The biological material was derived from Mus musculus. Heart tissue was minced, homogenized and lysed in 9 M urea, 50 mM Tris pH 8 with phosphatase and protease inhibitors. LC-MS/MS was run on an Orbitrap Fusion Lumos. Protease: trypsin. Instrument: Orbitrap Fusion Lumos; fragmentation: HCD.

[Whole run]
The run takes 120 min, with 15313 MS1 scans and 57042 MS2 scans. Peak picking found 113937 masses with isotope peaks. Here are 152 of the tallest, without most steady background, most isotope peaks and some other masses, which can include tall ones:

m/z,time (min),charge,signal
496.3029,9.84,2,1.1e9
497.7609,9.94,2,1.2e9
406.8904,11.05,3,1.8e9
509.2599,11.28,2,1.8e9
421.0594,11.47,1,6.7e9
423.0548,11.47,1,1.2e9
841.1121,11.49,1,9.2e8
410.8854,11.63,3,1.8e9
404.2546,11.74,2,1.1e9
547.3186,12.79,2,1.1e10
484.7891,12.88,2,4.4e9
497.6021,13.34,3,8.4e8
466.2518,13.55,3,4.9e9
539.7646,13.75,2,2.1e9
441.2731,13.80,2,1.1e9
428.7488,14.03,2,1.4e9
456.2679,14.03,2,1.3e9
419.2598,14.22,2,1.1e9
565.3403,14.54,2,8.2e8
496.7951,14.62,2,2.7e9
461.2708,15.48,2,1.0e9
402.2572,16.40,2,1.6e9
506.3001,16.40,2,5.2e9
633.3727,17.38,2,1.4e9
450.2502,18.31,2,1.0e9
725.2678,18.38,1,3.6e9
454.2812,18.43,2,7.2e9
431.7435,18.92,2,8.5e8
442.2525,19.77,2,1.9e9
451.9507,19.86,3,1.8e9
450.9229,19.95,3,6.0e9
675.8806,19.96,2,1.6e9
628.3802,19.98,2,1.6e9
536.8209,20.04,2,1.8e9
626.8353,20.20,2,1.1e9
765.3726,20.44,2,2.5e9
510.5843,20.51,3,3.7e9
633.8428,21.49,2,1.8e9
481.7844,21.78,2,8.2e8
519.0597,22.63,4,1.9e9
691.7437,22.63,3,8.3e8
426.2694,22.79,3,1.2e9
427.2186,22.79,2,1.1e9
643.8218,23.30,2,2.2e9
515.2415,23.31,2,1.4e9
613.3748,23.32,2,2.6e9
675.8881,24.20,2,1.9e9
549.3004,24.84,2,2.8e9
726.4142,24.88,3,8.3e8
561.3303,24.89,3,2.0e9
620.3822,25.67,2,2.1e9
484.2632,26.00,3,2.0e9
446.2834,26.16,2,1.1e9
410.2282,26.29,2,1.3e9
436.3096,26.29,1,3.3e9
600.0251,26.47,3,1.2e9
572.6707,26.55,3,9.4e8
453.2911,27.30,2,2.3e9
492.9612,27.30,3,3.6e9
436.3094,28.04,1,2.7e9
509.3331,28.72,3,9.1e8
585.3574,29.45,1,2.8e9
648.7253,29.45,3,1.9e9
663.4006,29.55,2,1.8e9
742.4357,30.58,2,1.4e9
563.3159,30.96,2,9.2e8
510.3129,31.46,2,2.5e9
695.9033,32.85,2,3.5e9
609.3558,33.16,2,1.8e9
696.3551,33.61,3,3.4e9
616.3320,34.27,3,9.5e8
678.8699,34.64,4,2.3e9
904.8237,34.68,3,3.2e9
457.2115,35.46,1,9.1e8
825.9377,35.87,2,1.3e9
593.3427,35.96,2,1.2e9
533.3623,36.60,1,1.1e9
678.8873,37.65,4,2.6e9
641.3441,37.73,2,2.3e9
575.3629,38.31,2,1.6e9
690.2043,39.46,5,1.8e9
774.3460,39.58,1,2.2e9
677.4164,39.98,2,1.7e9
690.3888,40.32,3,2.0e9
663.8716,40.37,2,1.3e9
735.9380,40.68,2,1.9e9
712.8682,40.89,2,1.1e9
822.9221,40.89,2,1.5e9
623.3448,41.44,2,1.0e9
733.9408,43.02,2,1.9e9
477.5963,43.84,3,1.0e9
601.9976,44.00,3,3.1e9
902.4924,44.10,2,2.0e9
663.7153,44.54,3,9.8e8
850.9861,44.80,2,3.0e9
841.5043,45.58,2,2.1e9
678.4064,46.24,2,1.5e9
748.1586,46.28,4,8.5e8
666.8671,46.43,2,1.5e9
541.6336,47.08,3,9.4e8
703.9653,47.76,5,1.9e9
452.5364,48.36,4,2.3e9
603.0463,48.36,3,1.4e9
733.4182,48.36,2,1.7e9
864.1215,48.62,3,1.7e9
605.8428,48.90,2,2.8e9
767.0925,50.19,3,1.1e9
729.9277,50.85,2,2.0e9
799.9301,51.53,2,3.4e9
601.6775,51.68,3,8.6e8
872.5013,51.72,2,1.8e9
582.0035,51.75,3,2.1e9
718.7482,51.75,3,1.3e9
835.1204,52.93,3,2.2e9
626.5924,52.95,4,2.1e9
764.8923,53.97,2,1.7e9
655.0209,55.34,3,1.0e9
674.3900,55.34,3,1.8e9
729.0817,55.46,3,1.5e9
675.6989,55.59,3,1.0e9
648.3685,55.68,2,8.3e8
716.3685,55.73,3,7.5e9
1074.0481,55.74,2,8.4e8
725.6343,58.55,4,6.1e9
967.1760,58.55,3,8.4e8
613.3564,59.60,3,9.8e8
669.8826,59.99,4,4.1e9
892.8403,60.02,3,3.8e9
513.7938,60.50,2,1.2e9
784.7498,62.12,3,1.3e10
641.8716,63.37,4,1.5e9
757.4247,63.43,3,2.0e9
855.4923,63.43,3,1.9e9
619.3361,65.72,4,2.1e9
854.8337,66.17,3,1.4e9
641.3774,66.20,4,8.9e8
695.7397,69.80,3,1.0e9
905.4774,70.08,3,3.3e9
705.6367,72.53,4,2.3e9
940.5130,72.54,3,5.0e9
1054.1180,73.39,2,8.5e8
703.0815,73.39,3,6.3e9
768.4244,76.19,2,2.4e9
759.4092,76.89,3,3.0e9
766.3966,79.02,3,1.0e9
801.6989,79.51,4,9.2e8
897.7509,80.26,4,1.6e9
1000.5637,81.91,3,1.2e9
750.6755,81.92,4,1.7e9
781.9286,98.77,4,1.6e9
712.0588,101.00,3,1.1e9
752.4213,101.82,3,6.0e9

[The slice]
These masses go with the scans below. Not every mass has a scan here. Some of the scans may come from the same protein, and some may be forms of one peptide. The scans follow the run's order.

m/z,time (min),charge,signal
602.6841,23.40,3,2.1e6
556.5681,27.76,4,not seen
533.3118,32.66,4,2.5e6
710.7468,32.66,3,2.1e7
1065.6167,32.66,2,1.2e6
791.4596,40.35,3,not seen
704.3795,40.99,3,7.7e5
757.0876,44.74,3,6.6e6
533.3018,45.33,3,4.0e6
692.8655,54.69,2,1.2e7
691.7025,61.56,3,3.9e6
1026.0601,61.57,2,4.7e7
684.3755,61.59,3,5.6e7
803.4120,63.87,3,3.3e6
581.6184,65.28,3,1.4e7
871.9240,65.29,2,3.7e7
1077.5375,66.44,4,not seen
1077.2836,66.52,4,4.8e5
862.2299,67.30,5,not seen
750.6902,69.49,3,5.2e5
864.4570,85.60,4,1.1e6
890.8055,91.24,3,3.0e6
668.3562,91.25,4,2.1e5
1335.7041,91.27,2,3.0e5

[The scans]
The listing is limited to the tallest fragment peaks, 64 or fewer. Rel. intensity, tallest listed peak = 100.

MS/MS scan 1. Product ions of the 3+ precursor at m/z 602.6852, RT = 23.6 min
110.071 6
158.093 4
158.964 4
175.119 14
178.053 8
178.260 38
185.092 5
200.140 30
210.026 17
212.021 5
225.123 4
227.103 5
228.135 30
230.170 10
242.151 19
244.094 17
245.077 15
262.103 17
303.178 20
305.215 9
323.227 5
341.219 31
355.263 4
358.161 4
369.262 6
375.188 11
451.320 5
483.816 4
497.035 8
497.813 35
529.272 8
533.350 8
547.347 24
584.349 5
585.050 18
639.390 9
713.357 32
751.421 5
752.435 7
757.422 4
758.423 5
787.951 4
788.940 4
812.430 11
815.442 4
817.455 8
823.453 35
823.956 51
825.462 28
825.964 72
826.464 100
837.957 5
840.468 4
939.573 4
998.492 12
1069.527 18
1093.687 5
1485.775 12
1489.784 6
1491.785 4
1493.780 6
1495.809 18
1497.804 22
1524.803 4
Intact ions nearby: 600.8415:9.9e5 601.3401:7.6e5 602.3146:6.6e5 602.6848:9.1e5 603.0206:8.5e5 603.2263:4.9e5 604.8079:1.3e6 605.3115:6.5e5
Candidate: (+304.21)-K(+304.21)AGEVPSPEAGR [very strong, 99%]
Fragment annotation: 158.09 -> y1-NH3 | 175.12 -> y1 | 303.18 -> y3 | 305.22 -> intact tag | 369.26 -> b1²⁺ | 497.81 -> b4²⁺ | 529.27 -> y5 | 547.35 -> b5²⁺ | 639.39 -> b7²⁺ | 713.36 -> y7 | 752.44 -> b9²⁺ | 787.95 -> b10²⁺ | 812.43 -> y8 | 998.49 -> y10 | 1069.53 -> y11 | 1093.69 -> b5

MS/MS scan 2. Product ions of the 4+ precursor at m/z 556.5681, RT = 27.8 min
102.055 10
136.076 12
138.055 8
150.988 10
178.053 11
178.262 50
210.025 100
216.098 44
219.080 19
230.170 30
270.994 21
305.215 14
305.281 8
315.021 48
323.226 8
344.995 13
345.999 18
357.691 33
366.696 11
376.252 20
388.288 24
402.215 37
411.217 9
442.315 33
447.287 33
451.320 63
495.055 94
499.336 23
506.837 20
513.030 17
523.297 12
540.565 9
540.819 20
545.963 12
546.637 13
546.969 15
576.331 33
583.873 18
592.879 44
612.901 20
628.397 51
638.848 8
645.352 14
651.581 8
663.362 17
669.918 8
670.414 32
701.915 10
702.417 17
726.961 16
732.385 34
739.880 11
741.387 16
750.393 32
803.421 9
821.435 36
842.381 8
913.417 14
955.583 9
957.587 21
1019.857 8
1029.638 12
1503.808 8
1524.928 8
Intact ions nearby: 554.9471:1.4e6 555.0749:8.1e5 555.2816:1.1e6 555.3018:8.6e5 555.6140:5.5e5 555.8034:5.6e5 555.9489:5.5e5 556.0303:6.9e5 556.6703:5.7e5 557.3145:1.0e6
Candidate: (+304.21)-AAESSAM(+15.99)AATEK(+304.21)K(+304.21) [very strong, 99%]
Fragment annotation: 102.06 -> E immonium | 305.22 -> intact tag | 376.25 -> b1 | 442.32 -> y2²⁺ | 447.29 -> b2 | 451.32 -> y1 | 506.84 -> y3²⁺ | 540.57 -> parent-CH4SO⁴⁺ | 540.82 -> parent-CH4SO⁴⁺ iso1 | 576.33 -> b3 | 583.87 -> y5-H2O²⁺ | 592.88 -> y5²⁺ | 628.40 -> y6²⁺ | 645.35 -> b4-H2O | 663.36 -> b4 | 669.92 -> y7-CH4SO²⁺ | 701.92 -> y7²⁺ | 732.39 -> b5-H2O | 750.39 -> b5 | 803.42 -> b6-H2O | 821.44 -> b6

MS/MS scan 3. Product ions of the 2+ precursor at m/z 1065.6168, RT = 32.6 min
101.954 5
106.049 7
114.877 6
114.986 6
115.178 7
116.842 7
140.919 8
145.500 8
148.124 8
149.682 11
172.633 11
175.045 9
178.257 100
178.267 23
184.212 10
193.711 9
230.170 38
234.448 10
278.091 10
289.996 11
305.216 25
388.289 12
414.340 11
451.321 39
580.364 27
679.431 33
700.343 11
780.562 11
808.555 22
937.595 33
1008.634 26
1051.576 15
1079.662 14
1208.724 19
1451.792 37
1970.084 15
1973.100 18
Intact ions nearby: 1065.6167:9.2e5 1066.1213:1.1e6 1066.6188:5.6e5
Candidate: (+304.21)-AK(+304.21)EAAEQDVEK(+304.21) [very strong, 99%]
Fragment annotation: 305.22 -> intact tag | 451.32 -> y1 | 580.36 -> y2 | 679.43 -> y3 | 780.56 -> a2 | 808.56 -> b2 | 937.60 -> b3 | 1008.63 -> b4 | 1079.66 -> b5 | 1208.72 -> b6 | 1451.79 -> b8

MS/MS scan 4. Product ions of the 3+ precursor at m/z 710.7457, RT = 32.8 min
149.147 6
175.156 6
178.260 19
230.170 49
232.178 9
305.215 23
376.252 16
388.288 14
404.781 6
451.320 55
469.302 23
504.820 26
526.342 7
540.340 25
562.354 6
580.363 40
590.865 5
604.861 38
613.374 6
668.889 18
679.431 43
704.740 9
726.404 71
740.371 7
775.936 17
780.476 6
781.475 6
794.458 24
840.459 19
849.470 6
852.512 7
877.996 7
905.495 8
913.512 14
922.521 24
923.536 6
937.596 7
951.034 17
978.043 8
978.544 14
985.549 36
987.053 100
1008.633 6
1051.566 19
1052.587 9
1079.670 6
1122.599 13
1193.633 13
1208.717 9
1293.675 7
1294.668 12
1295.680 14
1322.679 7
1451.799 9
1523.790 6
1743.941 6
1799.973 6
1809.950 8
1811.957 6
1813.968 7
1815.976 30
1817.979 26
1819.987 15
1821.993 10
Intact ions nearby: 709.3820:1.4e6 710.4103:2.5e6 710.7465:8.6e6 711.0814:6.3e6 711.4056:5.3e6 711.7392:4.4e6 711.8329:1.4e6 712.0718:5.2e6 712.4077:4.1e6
The same neutral mass as scan 3, at another charge and at about the same time. Shared peaks include that scan's b3, b4, b5, b6, b8, y1, y2 and y3.
Candidate: (+304.21)-AK(+304.21)EAAEQDVEK(+304.21) [very strong, 99%]
Fragment annotation: 305.22 -> intact tag | 376.25 -> b1 | 404.78 -> b2²⁺ | 451.32 -> y1 | 469.30 -> b3²⁺ | 504.82 -> b4²⁺ | 540.34 -> b5²⁺ | 562.35 -> y2-H2O | 580.36 -> y2 | 604.86 -> b6²⁺ | 668.89 -> b7²⁺ | 679.43 -> y3 | 704.74 -> parent-H2O³⁺ | 726.40 -> b8²⁺ | 775.94 -> b9²⁺ | 794.46 -> y4 | 840.46 -> b10²⁺ | 878.00 -> y10²⁺ | 905.50 -> y5-NH3 | 922.52 -> y5 | 937.60 -> b3 | 1008.63 -> b4 | 1051.57 -> y6 | 1079.67 -> b5 | 1122.60 -> y7 | 1193.63 -> y8 | 1208.72 -> b6 | 1322.68 -> y9 | 1451.80 -> b8

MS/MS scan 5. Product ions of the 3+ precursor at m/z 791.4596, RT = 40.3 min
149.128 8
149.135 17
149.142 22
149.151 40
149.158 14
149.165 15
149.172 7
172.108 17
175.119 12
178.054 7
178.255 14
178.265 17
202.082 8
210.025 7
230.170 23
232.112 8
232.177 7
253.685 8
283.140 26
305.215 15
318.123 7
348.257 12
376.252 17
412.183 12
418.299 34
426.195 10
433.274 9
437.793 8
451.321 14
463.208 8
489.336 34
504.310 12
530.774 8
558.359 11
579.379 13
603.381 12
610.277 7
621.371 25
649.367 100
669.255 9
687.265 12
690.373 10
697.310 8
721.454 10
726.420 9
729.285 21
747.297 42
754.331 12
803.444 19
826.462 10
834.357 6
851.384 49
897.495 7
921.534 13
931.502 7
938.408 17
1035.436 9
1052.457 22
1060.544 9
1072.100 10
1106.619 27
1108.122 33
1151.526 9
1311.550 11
Candidate: (+304.21)-AQGELSEK(+304.21)AEAAQK(+304.21) [strong, 90%]
Fragment annotation: 305.22 -> intact tag | 348.26 -> a1 | 376.25 -> b1 | 451.32 -> y1 | 504.31 -> b2 | 579.38 -> y2 | 690.37 -> b4 | 721.45 -> y4 | 726.42 -> b8²⁺ | 826.46 -> b10²⁺ | 897.50 -> b12²⁺ | 921.53 -> y6

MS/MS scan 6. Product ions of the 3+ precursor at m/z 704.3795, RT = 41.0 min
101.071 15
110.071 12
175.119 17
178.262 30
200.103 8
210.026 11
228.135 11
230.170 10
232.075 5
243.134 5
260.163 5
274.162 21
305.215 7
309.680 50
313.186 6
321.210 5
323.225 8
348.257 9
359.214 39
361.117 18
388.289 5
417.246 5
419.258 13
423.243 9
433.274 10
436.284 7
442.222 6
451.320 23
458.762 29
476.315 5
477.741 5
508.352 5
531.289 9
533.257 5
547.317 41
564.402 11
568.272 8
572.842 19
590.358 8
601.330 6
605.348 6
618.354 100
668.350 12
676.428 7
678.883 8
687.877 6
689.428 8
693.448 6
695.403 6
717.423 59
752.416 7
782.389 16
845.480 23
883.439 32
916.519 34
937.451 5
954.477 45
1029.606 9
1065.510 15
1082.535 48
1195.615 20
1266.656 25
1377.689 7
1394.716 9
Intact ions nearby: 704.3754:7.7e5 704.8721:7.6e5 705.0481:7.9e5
Candidate: (+304.21)-NQAVQALQATNHNLER [very strong, 99%]
Fragment annotation: 101.07 -> Q immonium | 110.07 -> H immonium | 175.12 -> y1 | 200.10 -> internal-QA | 228.14 -> internal-VQ | 243.13 -> internal-LE | 305.22 -> intact tag | 313.19 -> internal-QAL | 417.25 -> y3 | 419.26 -> b1 | 442.22 -> y7²⁺ | 477.74 -> y8²⁺ | 531.29 -> y4 | 533.26 -> y9-NH3²⁺ | 547.32 -> b2 | 590.36 -> a3 | 601.33 -> b3-NH3 | 618.35 -> b3 | 668.35 -> y5 | 689.43 -> a4 | 717.42 -> b4 | 782.39 -> y6 | 845.48 -> b5 | 883.44 -> y7 | 916.52 -> b6 | 937.45 -> y8-NH3 | 954.48 -> y8 | 1029.61 -> b7 | 1065.51 -> y9-NH3 | 1082.54 -> y9 | 1195.62 -> y10 | 1266.66 -> y11 | 1377.69 -> y12-NH3 | 1394.72 -> y12

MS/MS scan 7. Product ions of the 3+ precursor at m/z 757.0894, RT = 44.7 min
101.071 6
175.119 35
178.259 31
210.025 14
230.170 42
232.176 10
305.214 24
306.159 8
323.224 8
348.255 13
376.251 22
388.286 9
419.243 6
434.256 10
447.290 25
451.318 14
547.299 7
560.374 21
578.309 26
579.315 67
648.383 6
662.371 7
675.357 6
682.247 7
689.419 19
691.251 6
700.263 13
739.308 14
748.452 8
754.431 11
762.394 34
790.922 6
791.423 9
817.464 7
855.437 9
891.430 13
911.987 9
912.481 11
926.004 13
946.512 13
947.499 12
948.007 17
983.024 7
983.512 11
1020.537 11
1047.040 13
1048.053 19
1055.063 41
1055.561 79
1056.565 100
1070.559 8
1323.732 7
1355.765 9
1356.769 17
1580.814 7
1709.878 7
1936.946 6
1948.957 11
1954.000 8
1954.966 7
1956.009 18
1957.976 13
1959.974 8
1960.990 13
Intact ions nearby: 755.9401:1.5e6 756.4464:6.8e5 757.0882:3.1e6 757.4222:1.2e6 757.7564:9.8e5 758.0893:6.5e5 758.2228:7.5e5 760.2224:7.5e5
Candidate: (+304.21)-AALEQEK(+304.21)ESQQLMR [very strong, 99%]
Fragment annotation: 101.07 -> Q immonium | 175.12 -> y1 | 305.21 -> intact tag | 306.16 -> y2 | 348.26 -> a1 | 376.25 -> b1 | 419.24 -> y3 | 447.29 -> b2 | 547.30 -> y4 | 560.37 -> b3 | 662.37 -> y8²⁺ | 675.36 -> y5 | 689.42 -> b4 | 754.43 -> b8²⁺ | 762.39 -> y6 | 790.92 -> y10²⁺ | 791.42 -> y10²⁺ iso1 | 817.46 -> b5 | 855.44 -> y11²⁺ | 891.43 -> y7 | 911.99 -> y12²⁺ | 912.48 -> y12²⁺ iso1 | 926.00 -> b11²⁺ | 946.51 -> b6 | 947.50 -> y13²⁺ | 948.01 -> y13²⁺ iso1 | 1048.05 -> b13²⁺ | 1323.73 -> y8 | 1580.81 -> y10 | 1709.88 -> y11

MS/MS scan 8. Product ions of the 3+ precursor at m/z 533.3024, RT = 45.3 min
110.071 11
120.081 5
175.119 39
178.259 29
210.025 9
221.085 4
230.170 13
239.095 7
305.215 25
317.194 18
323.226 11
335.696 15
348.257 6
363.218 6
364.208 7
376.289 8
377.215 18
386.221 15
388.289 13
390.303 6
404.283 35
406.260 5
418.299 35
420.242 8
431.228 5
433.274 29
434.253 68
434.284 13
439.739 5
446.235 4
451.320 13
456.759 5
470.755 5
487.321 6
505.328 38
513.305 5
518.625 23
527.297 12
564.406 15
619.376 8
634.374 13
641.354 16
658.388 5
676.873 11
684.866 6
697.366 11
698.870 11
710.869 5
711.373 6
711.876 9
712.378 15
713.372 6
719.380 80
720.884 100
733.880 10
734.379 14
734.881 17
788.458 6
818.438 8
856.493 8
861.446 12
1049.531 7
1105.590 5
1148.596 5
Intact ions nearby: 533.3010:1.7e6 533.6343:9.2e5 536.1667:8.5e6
Candidate: no confident match

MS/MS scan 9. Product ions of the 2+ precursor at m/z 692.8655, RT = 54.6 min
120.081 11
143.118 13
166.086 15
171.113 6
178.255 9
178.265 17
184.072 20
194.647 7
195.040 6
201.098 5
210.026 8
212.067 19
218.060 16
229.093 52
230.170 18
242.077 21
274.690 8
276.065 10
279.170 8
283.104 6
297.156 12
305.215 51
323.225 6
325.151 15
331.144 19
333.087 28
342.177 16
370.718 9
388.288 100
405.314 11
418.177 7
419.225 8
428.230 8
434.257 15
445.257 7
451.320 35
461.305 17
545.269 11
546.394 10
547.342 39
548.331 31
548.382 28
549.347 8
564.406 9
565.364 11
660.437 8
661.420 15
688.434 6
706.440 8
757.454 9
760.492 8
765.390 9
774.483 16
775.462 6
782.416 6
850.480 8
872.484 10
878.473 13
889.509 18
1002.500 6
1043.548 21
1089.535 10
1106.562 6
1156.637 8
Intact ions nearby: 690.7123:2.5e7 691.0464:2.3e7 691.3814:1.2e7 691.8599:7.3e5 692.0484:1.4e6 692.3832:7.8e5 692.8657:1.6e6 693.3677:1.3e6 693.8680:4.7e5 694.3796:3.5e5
Candidate: NNLK(+304.21)DC(+57.02)GLF [very strong, 99%]
Fragment annotation: 120.08 -> F immonium | 166.09 -> y1 | 201.10 -> a2 | 212.07 -> b2-NH3 | 229.09 -> b2 | 279.17 -> y2 | 305.22 -> intact tag | 325.15 -> b3-NH3 | 331.14 -> internal-C(+57.02)GL | 333.09 -> internal-DC(+57.02)G | 342.18 -> b3 | 445.26 -> b5²⁺ | 545.27 -> b7-NH3²⁺ | 660.44 -> internal-NLK(+304.21) | 661.42 -> internal-LK(+304.21)D | 757.45 -> b4-NH3 | 765.39 -> internal-K(+304.21)DC(+57.02)G | 774.48 -> b4 | 775.46 -> internal-NLK(+304.21)D | 872.48 -> b5-NH3 | 889.51 -> b5 | 1043.55 -> y6 | 1089.54 -> b7-NH3 | 1106.56 -> b7 | 1156.64 -> y7

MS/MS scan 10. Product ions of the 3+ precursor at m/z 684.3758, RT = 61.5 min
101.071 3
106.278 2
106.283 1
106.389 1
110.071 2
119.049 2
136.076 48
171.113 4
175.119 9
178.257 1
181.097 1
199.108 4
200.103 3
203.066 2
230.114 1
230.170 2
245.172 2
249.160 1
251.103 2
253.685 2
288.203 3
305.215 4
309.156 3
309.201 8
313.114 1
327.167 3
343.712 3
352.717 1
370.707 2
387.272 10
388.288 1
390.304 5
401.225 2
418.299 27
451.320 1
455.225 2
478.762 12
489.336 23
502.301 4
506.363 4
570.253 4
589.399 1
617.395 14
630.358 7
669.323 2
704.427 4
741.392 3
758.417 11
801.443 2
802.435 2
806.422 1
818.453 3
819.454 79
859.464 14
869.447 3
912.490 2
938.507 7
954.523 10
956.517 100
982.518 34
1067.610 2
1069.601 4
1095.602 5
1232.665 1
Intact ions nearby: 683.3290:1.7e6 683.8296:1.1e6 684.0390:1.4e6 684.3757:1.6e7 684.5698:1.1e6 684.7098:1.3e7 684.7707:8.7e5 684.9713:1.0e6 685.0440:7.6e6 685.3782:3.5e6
Candidate: (+304.21)-IAQSDYIPTQQDVLR [very strong, 99%]
Fragment annotation: 101.07 -> Q immonium | 136.08 -> Y immonium | 171.11 -> internal-PT-CO | 175.12 -> y1 | 181.10 -> internal-PT-H2O | 199.11 -> internal-PT | 200.10 -> internal-AQ | 203.07 -> internal-SD | 230.11 -> internal-TQ | 288.20 -> y2 | 305.22 -> intact tag | 309.16 -> internal-PTQ-H2O | 327.17 -> internal-PTQ | 370.71 -> y6-H2O²⁺ | 387.27 -> y3 | 390.30 -> a1 | 418.30 -> b1 | 455.23 -> internal-PTQQ | 478.76 -> y8²⁺ | 489.34 -> b2 | 502.30 -> y4 | 570.25 -> internal-PTQQD | 589.40 -> a3 | 617.40 -> b3 | 630.36 -> y5 | 669.32 -> internal-PTQQDV | 704.43 -> b4 | 741.39 -> y6-NH3 | 758.42 -> y6 | 801.44 -> b5-H2O | 802.44 -> b5-NH3 | 819.45 -> b5 | 859.46 -> y7 | 938.51 -> y8-H2O | 954.52 -> a6 | 956.52 -> y8 | 982.52 -> b6 | 1067.61 -> a7 | 1069.60 -> y9 | 1095.60 -> b7 | 1232.67 -> y10

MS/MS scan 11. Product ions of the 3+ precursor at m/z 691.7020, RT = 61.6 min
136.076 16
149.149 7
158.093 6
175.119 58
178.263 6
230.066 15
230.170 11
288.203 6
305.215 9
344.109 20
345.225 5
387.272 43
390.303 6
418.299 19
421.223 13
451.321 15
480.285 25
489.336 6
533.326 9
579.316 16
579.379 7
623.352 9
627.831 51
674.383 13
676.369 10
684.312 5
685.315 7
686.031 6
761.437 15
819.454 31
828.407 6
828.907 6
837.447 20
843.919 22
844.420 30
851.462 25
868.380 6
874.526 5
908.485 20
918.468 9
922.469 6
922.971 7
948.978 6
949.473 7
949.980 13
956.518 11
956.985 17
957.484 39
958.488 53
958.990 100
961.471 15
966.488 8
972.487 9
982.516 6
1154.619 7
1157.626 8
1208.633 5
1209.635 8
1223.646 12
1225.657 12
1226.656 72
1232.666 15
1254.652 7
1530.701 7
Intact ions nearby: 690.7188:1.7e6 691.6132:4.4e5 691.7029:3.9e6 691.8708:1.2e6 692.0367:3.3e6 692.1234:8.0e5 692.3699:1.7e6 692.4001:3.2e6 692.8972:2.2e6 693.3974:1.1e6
Candidate: unknown

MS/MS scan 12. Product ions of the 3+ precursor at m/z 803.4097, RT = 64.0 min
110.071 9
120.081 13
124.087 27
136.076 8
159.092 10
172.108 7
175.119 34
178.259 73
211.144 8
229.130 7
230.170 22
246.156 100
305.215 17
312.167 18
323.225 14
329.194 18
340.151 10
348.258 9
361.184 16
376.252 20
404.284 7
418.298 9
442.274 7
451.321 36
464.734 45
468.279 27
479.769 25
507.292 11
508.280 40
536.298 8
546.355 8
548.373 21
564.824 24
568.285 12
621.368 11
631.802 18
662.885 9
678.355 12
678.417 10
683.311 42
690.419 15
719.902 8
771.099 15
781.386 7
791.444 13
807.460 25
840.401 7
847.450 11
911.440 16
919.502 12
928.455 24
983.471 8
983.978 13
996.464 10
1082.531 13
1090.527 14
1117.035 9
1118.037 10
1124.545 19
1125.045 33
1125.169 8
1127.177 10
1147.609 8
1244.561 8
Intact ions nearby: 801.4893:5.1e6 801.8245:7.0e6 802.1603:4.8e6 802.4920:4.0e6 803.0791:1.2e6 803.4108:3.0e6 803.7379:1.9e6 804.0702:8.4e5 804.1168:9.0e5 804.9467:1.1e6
Candidate: (+304.21)-AMGNLQIDFADPQRADDAR [strong, 90%]
Fragment annotation: 120.08 -> F immonium | 175.12 -> y1 | 229.13 -> y2-NH3 | 246.16 -> y2 | 305.22 -> intact tag | 348.26 -> a1 | 361.18 -> y3 | 376.25 -> b1 | 464.73 -> y8²⁺ | 507.29 -> b2 | 568.29 -> internal-PQRAD | 678.36 -> b4 | 683.31 -> internal-PQRADD | 791.44 -> b5 | 911.44 -> y8-NH3 | 919.50 -> b6 | 928.46 -> y8 | 1147.61 -> b8 | 1244.56 -> y11-NH3

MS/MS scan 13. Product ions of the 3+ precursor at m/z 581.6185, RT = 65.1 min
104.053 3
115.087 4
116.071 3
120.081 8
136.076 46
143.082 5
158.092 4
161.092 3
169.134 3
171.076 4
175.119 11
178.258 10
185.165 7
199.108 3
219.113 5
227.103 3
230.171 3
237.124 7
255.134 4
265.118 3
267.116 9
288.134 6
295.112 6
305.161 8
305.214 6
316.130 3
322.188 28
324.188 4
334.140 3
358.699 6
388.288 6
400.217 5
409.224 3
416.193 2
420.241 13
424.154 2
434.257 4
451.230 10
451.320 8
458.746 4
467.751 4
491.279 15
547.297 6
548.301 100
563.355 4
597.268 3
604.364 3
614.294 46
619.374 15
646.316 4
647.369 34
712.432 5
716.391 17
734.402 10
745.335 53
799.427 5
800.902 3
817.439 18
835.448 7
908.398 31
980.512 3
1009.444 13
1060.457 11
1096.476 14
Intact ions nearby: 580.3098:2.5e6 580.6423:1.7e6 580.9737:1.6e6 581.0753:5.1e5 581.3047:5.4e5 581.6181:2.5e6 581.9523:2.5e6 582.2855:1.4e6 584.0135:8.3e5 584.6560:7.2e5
Candidate: (+304.21)-DAGVSTYMYEFR [very strong, 99%]
Fragment annotation: 104.05 -> M immonium | 120.08 -> F immonium | 136.08 -> Y immonium | 158.09 -> y1-NH3 | 175.12 -> y1 | 237.12 -> internal-TY-CO | 265.12 -> internal-TY | 267.12 -> internal-YM-CO | 295.11 -> internal-YM | 305.16 -> y2-NH3 | 305.21 -> intact tag | 322.19 -> y2 | 420.24 -> b1 | 424.15 -> internal-MYE | 451.23 -> y3 | 491.28 -> b2 | 548.30 -> b3 | 597.27 -> y4-NH3 | 614.29 -> y4 | 619.37 -> a4 | 647.37 -> b4 | 716.39 -> b5-H2O | 734.40 -> b5 | 745.34 -> y5 | 817.44 -> b6-H2O | 835.45 -> b6 | 908.40 -> y6 | 1009.44 -> y7 | 1096.48 -> y8

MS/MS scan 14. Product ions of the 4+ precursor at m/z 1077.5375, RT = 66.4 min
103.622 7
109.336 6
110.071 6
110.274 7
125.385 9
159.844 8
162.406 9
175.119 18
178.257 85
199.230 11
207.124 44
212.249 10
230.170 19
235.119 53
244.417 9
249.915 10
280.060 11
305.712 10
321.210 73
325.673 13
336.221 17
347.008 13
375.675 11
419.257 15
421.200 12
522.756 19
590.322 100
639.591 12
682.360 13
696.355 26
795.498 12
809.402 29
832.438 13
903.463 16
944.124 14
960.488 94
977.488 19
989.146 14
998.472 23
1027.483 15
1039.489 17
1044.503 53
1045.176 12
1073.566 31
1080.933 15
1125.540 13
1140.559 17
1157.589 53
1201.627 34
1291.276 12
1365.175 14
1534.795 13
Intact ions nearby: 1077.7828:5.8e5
Candidate: (+304.21)-NGNPNGEGLPHWPEYDEK(+304.21)EGYLQIGATTQQAQR with an M+1 precursor [strong, 90%]
Fragment annotation: 110.07 -> H immonium | 175.12 -> y1 | 207.12 -> internal-PH-CO | 235.12 -> internal-PH | 419.26 -> b1 | 421.20 -> internal-PHW | 590.32 -> b3 | 696.36 -> b11²⁺ | 903.46 -> y8 | 960.49 -> y9 | 1027.48 -> b8-NH3 | 1044.50 -> b8 | 1073.57 -> y10 | 1140.56 -> b9-NH3 | 1157.59 -> b9 | 1201.63 -> y11 | 1365.18 -> y21²⁺ | 1534.80 -> y14

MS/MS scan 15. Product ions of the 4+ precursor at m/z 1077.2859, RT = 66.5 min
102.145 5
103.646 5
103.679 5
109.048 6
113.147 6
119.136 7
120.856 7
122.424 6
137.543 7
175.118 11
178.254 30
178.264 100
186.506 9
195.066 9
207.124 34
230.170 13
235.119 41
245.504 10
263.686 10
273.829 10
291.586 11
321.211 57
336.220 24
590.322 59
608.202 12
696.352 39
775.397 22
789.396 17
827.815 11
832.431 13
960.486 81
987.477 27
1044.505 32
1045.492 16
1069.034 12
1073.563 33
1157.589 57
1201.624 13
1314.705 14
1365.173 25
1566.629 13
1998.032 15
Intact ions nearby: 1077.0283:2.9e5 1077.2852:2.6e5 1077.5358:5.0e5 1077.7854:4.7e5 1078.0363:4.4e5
Candidate: (+304.21)-NGNPNGEGLPHWPEYDEK(+304.21)EGYLQIGATTQQAQR [strong, 90%]
Fragment annotation: 175.12 -> y1 | 207.12 -> internal-PH-CO | 235.12 -> internal-PH | 590.32 -> b3 | 696.35 -> b11²⁺ | 789.40 -> b12²⁺ | 832.43 -> y7 | 960.49 -> y9 | 987.48 -> b7 | 1044.51 -> b8 | 1073.56 -> y10 | 1157.59 -> b9 | 1201.62 -> y11 | 1314.71 -> y12 | 1365.17 -> y21²⁺

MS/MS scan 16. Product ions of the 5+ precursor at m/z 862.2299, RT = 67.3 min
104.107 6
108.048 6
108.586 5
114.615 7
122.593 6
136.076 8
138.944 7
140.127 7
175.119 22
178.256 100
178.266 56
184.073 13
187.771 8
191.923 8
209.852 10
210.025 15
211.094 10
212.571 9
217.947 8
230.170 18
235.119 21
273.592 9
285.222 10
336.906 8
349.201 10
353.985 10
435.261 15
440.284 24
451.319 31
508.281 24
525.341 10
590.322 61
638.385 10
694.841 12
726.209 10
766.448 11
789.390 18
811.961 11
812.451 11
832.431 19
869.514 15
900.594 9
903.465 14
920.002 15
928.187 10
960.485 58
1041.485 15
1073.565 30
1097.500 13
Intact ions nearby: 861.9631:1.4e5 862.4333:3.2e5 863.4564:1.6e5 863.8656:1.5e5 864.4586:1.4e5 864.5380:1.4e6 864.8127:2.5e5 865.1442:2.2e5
Candidate: (+304.21)-NGNPNGEGLPHWPEYDEK(+304.21)EGYLQ(+0.98)IGATTQQAQR [weak, 50%] or (+304.21)-NGNPNGEGLPHWPEYDEK(+304.21)EGYLQIGATTQQAQR with an M+1 precursor [very weak, 30%] or (+304.21)-NGNPN(+0.98)GEGLPHWPEYDEK(+304.21)EGYLQIGATTQQAQR [very weak, 10%]
Fragment annotation (top candidate): 136.08 -> Y immonium | 175.12 -> y1 | 590.32 -> b3 | 789.39 -> b12²⁺ | 832.43 -> y7 | 903.47 -> y8 | 960.49 -> y9 | 1041.49 -> b16²⁺ | 1073.57 -> y10 | 1097.50 -> b17-NH3²⁺

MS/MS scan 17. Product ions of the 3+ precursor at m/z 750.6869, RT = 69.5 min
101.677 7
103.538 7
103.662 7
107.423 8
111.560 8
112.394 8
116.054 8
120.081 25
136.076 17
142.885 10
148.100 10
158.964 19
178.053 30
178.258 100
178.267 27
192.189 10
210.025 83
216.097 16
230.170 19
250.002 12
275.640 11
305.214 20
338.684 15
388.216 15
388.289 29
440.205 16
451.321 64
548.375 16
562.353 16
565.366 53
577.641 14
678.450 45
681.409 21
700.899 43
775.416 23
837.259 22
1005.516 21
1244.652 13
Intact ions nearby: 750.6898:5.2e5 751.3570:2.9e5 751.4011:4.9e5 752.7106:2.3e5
Candidate: no peptide assigned

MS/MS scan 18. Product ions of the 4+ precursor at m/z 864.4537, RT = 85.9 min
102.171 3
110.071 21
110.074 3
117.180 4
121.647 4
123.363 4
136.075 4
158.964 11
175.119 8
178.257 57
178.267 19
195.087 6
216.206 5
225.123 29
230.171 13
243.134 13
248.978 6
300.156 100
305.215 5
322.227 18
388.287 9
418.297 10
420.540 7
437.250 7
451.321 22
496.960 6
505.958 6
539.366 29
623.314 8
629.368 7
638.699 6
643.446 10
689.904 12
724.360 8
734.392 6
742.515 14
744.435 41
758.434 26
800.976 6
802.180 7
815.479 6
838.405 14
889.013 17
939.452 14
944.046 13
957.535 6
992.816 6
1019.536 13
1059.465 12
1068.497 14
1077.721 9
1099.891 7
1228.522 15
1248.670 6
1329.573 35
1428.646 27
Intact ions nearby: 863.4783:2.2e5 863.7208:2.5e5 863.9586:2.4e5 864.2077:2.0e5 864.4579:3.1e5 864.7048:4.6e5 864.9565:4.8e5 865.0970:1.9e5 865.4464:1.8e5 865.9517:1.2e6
Candidate: (+42.01)-SIGVPIK(+304.21)VLHEAEGHIVTC(+57.02)ETNTGEVYR [very strong, 99%]
Fragment annotation: 110.07 -> H immonium | 136.08 -> Y immonium | 175.12 -> y1 | 195.09 -> internal-GH | 225.12 -> b2-H2O | 243.13 -> b2 | 300.16 -> b3 | 305.22 -> intact tag | 437.25 -> y3 | 623.31 -> y5 | 638.70 -> b15³⁺ | 643.45 -> internal-PIK(+304.21) | 724.36 -> y6 | 742.52 -> internal-VPIK(+304.21) | 838.41 -> y7 | 889.01 -> b14²⁺ | 939.45 -> y8 | 957.54 -> b15²⁺ | 1019.54 -> y24³⁺ | 1068.50 -> y9 | 1228.52 -> y10 | 1329.57 -> y11 | 1428.65 -> y12

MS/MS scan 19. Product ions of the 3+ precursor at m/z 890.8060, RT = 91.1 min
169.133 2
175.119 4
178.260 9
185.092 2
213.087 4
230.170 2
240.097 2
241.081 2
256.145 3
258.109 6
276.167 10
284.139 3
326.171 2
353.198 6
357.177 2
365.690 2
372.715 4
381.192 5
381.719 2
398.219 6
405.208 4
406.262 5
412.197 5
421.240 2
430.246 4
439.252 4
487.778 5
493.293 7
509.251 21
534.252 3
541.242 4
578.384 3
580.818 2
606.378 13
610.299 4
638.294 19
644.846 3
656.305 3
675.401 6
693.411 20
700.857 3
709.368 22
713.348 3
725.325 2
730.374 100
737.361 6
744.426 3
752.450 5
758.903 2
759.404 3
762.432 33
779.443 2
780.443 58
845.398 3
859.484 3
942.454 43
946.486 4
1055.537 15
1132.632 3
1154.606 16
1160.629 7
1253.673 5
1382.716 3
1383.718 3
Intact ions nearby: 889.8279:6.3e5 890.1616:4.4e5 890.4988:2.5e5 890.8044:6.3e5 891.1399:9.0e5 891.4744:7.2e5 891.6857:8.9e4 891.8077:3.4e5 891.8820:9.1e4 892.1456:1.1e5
Candidate: (+304.21)-TSLSSPPWQEVVLPDPVEETR [very strong, 99%]
Fragment annotation: 175.12 -> y1 | 185.09 -> internal-SP | 213.09 -> internal-PD | 240.10 -> internal-QE-H2O | 256.15 -> internal-PW-CO | 258.11 -> internal-QE | 276.17 -> y2 | 284.14 -> internal-PW | 326.17 -> internal-LPD | 357.18 -> y6-NH3²⁺ | 365.69 -> y6²⁺ | 381.19 -> internal-PPW | 405.21 -> y3 | 406.26 -> b1 | 412.20 -> internal-PWQ | 493.29 -> b2 | 509.25 -> internal-PPWQ | 534.25 -> y4 | 541.24 -> internal-PWQE | 578.38 -> a3 | 606.38 -> b3 | 638.29 -> internal-PPWQE | 675.40 -> b4-H2O | 693.41 -> b4 | 713.35 -> y6-NH3 | 730.37 -> y6 | 737.36 -> internal-PPWQEV | 752.45 -> a5 | 762.43 -> b5-H2O | 780.44 -> b5 | 845.40 -> y7 | 859.48 -> b6-H2O | 942.45 -> y8 | 1055.54 -> y9 | 1132.63 -> a8 | 1154.61 -> y10 | 1160.63 -> b8 | 1253.67 -> y11 | 1382.72 -> y12 | 1383.72 -> y12 iso1

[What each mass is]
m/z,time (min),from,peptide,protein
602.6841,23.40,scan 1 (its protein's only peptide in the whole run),(+304.21)-K(+304.21)AGEVPSPEAGR,Mtfp1 (rests on one peptide)
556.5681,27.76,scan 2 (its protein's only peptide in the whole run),(+304.21)-AAESSAM(+15.99)AATEK(+304.21)K(+304.21),Ndufa7 (rests on one peptide)
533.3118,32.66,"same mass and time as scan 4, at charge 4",(+304.21)-AK(+304.21)EAAEQDVEK(+304.21),Rpl13
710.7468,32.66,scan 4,(+304.21)-AK(+304.21)EAAEQDVEK(+304.21),Rpl13
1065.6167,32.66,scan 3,(+304.21)-AK(+304.21)EAAEQDVEK(+304.21),Rpl13
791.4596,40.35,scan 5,(+304.21)-AQGELSEK(+304.21)AEAAQK(+304.21),Eea1
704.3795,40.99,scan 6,(+304.21)-NQAVQALQATNHNLER,Usp13
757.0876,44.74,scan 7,(+304.21)-AALEQEK(+304.21)ESQQLMR,Eea1
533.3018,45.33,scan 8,unassigned,-
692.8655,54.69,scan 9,NNLK(+304.21)DC(+57.02)GLF,Gnai2 (or a close relative)
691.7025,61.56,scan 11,unassigned,-
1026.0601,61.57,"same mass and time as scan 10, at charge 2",(+304.21)-IAQSDYIPTQQDVLR,Gnai2
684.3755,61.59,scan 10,(+304.21)-IAQSDYIPTQQDVLR,Gnai2
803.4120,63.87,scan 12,(+304.21)-AMGNLQIDFADPQRADDAR,Gnai2
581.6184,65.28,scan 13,(+304.21)-DAGVSTYMYEFR,Ces1c
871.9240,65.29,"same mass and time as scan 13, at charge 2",(+304.21)-DAGVSTYMYEFR,Ces1c
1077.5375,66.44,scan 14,(+304.21)-NGNPNGEGLPHWPEYDEK(+304.21)EGYLQIGATTQQAQR with an M+1 precursor,a variant or close relative of Ces1c
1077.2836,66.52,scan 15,(+304.21)-NGNPNGEGLPHWPEYDEK(+304.21)EGYLQIGATTQQAQR,a variant or close relative of Ces1c
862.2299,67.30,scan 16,(+304.21)-NGNPNGEGLPHWPEYDEK(+304.21)EGYLQ(+0.98)IGATTQQAQR (uncertain),a variant or close relative of Ces1c
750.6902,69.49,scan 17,unassigned,-
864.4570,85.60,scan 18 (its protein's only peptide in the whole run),(+42.01)-SIGVPIK(+304.21)VLHEAEGHIVTC(+57.02)ETNTGEVYR,Snrpd3 (rests on one peptide)
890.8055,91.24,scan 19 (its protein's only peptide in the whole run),(+304.21)-TSLSSPPWQEVVLPDPVEETR,Mrpl21 (rests on one peptide)
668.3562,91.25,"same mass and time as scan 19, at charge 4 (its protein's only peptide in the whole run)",(+304.21)-TSLSSPPWQEVVLPDPVEETR,Mrpl21 (rests on one peptide)
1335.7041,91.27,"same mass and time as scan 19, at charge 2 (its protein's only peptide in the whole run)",(+304.21)-TSLSSPPWQEVVLPDPVEETR,Mrpl21 (rests on one peptide)

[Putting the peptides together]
- Scans 5 and 7: 2 peptides of Early endosome antigen 1 (Eea1, Q8BL66). These scans cover residues 363-376 and 1184-1197 of its 1411 residues.
- Scans 9, 10 and 12: 3 peptides of Guanine nucleotide-binding protein G(i) subunit alpha-2 (Gnai2, P08752). These scans cover residues 87-105, 163-177 and 347-355 of its 355 residues. 1 of the peptides could also come from a close relative.
- Scans 13, 14, 15 and 16: 2 peptides of Carboxylesterase 1C (Ces1c, P23953) or of its close relatives.